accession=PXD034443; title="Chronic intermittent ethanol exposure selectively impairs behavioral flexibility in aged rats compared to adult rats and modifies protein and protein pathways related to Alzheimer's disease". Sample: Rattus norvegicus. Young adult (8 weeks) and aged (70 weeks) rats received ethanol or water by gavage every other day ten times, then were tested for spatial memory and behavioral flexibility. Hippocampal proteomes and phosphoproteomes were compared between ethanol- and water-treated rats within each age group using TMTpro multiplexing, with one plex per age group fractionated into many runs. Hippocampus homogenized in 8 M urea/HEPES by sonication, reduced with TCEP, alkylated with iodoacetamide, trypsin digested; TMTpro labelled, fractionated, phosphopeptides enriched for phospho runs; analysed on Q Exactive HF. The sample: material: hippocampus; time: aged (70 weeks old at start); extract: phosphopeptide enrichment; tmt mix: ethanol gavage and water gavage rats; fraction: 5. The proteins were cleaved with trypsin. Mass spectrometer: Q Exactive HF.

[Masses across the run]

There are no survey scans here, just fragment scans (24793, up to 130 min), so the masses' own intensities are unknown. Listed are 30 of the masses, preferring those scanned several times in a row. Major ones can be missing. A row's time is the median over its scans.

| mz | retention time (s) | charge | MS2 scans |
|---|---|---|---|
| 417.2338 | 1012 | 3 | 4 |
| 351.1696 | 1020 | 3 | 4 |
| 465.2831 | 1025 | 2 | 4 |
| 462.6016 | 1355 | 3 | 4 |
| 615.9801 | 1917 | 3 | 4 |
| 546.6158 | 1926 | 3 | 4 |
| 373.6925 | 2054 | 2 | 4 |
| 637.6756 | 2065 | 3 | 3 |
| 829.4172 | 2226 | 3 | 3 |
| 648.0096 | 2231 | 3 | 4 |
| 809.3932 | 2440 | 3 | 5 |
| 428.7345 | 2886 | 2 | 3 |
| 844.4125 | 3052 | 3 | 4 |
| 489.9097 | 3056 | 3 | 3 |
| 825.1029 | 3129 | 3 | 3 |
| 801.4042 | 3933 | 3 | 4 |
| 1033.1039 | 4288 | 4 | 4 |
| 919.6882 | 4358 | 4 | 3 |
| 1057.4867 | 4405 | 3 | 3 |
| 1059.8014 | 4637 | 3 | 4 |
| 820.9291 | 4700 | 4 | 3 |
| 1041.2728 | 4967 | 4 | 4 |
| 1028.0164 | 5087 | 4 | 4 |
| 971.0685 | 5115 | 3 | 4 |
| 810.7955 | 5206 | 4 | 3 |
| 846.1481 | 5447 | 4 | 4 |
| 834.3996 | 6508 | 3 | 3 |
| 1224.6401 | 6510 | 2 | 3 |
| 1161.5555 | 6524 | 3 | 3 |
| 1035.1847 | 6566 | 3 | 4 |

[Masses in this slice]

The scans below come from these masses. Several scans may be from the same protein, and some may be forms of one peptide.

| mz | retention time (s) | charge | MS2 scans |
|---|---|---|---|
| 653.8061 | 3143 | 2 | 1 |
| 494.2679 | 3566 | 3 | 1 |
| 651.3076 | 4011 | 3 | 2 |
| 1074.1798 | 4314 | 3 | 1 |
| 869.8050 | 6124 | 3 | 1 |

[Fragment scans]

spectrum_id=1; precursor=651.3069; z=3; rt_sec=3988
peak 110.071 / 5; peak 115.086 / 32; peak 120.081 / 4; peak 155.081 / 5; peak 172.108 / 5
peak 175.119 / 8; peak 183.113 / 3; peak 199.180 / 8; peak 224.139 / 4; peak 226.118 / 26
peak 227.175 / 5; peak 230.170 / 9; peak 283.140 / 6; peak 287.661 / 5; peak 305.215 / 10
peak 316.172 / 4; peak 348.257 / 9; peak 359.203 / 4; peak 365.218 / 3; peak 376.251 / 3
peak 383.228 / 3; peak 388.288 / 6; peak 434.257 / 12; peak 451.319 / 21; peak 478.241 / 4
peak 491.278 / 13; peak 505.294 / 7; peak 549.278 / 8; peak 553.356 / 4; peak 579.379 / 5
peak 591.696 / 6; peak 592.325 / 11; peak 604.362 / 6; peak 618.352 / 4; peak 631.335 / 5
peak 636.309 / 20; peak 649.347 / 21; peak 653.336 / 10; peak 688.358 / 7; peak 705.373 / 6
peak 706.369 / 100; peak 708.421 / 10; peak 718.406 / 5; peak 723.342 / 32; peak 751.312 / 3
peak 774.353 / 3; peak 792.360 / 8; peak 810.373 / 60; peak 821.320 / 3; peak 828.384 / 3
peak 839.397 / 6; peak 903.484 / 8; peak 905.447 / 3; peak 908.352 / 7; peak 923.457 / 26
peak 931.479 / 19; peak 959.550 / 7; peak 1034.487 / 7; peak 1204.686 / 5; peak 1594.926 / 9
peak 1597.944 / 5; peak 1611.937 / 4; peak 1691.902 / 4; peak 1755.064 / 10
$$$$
Peak identities: y1 +R 175.119, y7 821.320, y8 +S 908.352, b1 +(+304.21)-E 434.257, b2 +A 505.294, b3 +S 592.325, b4 +G 649.347, b5 +G 706.369, b7 +PQ 931.479, y4-H3PO4 478.241, y5-H3PO4 549.278, y6-H3PO4 636.309, y7-H3PO4 723.342, y8-H3PO4 810.373, y9-H3PO4 923.457, y15-NH3²⁺ 751.312, b4-H2O 631.335, b5-H2O 688.358, a7 903.484, GP internal 155.081, PQ internal 226.118, GPQ internal 283.140, F immonium 120.081, cleaved tag 305.215
Candidates: {"(+304.21)-EASGGPQLSSSASFS(+79.97)R": "possible", "(+304.21)-EASGGPQLSSSAS(+79.97)FSR": "possible"}

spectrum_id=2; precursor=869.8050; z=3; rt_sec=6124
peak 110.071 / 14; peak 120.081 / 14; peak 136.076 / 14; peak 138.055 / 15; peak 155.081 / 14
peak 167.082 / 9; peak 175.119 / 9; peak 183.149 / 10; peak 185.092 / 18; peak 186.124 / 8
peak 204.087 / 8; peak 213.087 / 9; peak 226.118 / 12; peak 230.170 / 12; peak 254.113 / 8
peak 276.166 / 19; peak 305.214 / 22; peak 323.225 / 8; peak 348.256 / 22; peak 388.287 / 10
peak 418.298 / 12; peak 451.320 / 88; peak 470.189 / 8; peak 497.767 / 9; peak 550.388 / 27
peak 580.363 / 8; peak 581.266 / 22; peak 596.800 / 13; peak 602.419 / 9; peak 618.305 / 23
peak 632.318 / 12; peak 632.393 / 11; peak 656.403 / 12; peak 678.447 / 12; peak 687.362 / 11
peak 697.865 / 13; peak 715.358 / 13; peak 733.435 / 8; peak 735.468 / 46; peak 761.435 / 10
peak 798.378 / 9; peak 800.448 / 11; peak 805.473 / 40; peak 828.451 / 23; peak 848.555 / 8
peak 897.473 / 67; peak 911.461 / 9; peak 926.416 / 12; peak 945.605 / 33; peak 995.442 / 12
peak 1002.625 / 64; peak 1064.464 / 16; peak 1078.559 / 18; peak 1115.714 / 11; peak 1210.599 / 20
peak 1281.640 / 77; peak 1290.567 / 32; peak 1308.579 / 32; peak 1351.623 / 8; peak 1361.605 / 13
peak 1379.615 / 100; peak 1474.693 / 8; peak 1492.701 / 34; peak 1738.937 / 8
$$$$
Peak identities: y1 +K(+304.21) 451.320, y2 +V 550.388, y3 +Q 678.447, y4 +G 735.468, y5 +L 848.555, y6 +P 945.605, y7 +G 1002.625, y8 +I 1115.714, b1 +(+304.21)-L 418.298, b3 +TH 656.403, b5 +GD 828.451, b6 +S(+79.97) 995.442, b9 +PSE 1308.579, b10 +A 1379.615, b11 +L 1492.701, b6-H3PO4 897.473, b7-H3PO4²⁺ 497.767, b8-H2O²⁺ 581.266, b9-H3PO4 1210.599, b9-H2O 1290.567, b10-H3PO4 1281.640, b10-H2O 1361.605, b11-H2O 1474.693, b11-H3PO4²⁺ 697.865, a10 1351.623, GP internal 155.081, PS-H2O internal 167.082, PS internal 185.092, H immonium 110.071, cleaved tag 305.214
Candidates: {"(+304.21)-LTHGDS(+79.97)PSEALIGPLGQVK(+304.21)": "confident"}

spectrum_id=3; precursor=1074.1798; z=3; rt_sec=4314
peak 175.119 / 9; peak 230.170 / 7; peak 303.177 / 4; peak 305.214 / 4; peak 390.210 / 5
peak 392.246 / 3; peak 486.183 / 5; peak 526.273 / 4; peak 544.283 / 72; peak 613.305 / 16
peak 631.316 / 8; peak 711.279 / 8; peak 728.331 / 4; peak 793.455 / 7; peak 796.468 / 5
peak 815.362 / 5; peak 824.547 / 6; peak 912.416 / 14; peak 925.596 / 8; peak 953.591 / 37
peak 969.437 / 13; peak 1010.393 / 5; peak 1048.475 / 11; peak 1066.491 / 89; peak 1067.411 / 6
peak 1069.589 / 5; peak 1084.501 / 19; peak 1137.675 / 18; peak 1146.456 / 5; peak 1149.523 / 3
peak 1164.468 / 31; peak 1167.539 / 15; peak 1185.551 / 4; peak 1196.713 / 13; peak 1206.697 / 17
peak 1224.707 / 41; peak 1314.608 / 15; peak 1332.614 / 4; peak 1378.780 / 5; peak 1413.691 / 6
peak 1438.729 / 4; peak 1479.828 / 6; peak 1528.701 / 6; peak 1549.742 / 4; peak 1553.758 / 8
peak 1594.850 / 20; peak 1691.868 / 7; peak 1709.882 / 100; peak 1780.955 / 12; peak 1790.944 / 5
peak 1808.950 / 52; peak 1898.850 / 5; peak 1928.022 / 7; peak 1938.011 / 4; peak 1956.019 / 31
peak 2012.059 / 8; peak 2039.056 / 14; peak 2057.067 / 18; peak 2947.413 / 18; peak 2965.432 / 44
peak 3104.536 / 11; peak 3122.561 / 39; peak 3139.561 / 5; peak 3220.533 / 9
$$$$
Peak identities: y1 +R 175.119, y2 +Q 303.177, y3 +S 390.210, y5 +PG 544.283, y6 +S(+79.97) 711.279, y9 +PSD 1010.393, y10 +G 1067.411, y11 +P 1164.468, b1 +(+304.21)-S 392.246, b2 +K(+304.21) 824.547, b3 +E 953.591, b5 +PS 1137.675, b6 +S 1224.707, b8 +PG 1378.780, b9 +T 1479.828, b10 +D 1594.850, b11 +D 1709.882, b12 +V 1808.950, b13 +F 1956.019, b14 +T 2057.067, y5-H2O 526.273, y6-H3PO4 613.305, y7-H3PO4 728.331, y8-H3PO4 815.362, y9-H3PO4 912.416, y10-H3PO4 969.437, y11-H3PO4 1066.491, y11-H2O 1146.456, y12-H3PO4 1167.539, y13-H3PO4 1314.608, y15-H3PO4 1528.701, y19-H3PO4 1898.850, b6-H2O 1206.697, b11-H2O 1691.868, b12-H2O 1790.944, b13-H2O 1938.011, b14-H2O 2039.056, a3 925.596, a6 1196.713, a12 1780.955, a13 1928.022, precursor 3220.533, PGTDD internal 486.183, cleaved tag 305.214
Candidates: {"(+304.21)-SK(+304.21)EPSSPGTDDVFTPGPSDS(+79.97)PGSQR": "confident"}

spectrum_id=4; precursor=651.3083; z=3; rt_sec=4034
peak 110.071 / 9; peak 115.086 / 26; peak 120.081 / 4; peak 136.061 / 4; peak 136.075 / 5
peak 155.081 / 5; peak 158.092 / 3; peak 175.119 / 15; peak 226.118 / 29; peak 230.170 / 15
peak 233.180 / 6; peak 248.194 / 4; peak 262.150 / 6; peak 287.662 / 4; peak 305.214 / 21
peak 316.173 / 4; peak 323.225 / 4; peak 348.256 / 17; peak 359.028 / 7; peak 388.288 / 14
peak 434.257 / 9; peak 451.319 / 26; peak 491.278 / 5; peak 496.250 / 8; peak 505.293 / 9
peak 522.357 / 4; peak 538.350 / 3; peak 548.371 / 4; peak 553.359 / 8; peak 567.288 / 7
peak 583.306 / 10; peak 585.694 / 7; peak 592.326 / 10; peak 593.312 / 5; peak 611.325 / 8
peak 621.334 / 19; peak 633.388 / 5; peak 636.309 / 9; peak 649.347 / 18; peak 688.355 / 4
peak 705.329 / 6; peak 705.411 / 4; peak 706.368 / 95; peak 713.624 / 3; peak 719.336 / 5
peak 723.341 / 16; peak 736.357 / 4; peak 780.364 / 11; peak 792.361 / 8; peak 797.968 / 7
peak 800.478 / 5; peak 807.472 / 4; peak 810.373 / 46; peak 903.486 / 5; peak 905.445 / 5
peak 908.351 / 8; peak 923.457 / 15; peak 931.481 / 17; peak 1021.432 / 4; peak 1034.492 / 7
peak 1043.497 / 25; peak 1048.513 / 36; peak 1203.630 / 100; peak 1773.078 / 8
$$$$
Peak identities: y1 +R 175.119, y2 +S 262.150, y4 +SF 496.250, y5 +A 567.288, y8 +SSS(+79.97) 908.351, y9 +L 1021.432, b1 +(+304.21)-E 434.257, b2 +A 505.293, b3 +S 592.326, b4 +G 649.347, b5 +G 706.368, b7 +PQ 931.481, y1-NH3 158.092, y6-H3PO4 636.309, y7-H3PO4 723.341, y8-H3PO4 810.373, y9-H3PO4 923.457, b5-H2O 688.355, a7 903.486, F immonium 120.081, cleaved tag 305.214
Candidates: {"(+304.21)-EASGGPQLSSS(+79.97)ASFSR": "probable", "(+304.21)-EASGGPQLSS(+79.97)SASFSR": "unlikely"}

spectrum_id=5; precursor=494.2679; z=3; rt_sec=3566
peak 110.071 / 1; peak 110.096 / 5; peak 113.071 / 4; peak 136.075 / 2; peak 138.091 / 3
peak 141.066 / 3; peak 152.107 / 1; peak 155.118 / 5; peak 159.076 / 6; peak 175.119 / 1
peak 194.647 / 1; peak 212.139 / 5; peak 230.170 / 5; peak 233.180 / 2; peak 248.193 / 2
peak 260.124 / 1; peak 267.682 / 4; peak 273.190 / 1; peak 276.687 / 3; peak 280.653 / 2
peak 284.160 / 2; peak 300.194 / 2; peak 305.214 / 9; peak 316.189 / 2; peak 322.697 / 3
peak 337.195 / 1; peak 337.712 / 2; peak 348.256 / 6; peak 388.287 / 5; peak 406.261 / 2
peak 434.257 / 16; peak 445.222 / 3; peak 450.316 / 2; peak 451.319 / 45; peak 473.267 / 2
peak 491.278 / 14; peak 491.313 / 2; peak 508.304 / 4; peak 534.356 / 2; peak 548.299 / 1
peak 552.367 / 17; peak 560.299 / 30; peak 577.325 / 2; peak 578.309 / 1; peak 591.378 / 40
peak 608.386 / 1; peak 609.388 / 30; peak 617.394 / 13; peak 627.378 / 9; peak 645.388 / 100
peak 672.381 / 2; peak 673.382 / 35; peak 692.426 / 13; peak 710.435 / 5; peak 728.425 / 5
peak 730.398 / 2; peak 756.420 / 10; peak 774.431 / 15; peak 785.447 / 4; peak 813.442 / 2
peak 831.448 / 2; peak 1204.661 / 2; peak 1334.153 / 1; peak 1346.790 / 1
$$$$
Peak identities: y1 +K(+304.21) 451.319, y2 +T 552.367, y2²⁺ 276.687, y3 +G 609.388, y4 +T 710.435, b1 +(+304.21)-E 434.257, b2 +G 491.278, y2-H2O 534.356, y2-H2O²⁺ 267.682, y3-H2O 591.378, y4-H2O 692.426, b2-H2O 473.267, b3-H3PO4 560.299, b4-H3PO4 673.382, b5-H3PO4 774.431, b6-H3PO4 831.448, a1 406.261, TG-H2O internal 141.066, TG internal 159.076, TGT internal 260.124, cleaved tag 305.214
Candidates: {"(+304.21)-EGS(+79.97)LTGTK(+304.21)": "confident"}

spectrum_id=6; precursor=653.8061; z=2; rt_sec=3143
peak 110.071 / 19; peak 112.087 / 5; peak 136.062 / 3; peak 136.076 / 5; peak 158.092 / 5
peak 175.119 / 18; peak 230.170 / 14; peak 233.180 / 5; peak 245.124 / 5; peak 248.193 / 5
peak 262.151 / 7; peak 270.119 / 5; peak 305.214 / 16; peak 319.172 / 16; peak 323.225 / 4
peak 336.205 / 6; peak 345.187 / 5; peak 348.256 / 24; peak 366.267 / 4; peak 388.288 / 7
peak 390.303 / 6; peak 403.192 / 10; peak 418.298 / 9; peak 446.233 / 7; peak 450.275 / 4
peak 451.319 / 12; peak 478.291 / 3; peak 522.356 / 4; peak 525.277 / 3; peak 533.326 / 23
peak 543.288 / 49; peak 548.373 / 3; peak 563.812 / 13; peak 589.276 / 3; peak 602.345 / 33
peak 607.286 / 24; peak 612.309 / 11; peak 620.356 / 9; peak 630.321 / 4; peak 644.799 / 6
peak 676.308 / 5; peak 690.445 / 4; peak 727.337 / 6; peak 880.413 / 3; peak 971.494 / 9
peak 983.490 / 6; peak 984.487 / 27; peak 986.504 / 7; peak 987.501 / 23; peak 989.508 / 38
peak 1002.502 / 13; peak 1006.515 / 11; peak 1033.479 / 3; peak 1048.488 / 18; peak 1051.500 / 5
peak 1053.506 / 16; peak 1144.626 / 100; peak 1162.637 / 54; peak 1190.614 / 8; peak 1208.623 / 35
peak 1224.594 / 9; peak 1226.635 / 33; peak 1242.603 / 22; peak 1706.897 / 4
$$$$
Peak identities: y1 +R 175.119, y2 +S 262.151, y5 +PTM(+15.99) 607.286, b1 +(+304.21)-L 418.298, b2 +D 533.326, y1-NH3 158.092, y2-NH3 245.124, y3-CH4SO 345.187, y4-CH4SO 446.233, y5-CH4SO 543.288, y5-H2O 589.276, y6-H3PO4 676.308, b3-H3PO4 602.345, b5-H2O 880.413, a1 390.303, precursor-H2O²⁺ 644.799, R-NH3 immonium 112.087, cleaved tag 305.214
Candidates: {"(+304.21)-LDS(+79.97)PTM(+15.99)SR": "confident"}

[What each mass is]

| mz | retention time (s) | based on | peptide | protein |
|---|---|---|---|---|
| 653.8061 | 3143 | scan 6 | (+304.21)-LDS(+79.97)PTM(+15.99)SR | Slc9a1 |
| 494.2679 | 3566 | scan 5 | (+304.21)-EGS(+79.97)LTGTK(+304.21) | Arfgef1 |
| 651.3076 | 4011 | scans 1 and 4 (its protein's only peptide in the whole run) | (+304.21)-EASGGPQLSSS(+79.97)ASFSR (site uncertain) | Ptpmt1 (rests on one peptide) |
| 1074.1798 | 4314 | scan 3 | (+304.21)-SK(+304.21)EPSSPGTDDVFTPGPSDS(+79.97)PGSQR | Slc9a1 |
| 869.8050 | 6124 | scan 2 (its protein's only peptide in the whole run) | (+304.21)-LTHGDS(+79.97)PSEALIGPLGQVK(+304.21) | Esyt1 (rests on one peptide) |

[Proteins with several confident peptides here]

- Scans 3 and 6: 2 peptides of Sodium/hydrogen exchanger 1 (Slc9a1, P26431). These scans cover residues 695-702 and 771-795 of its 820 residues.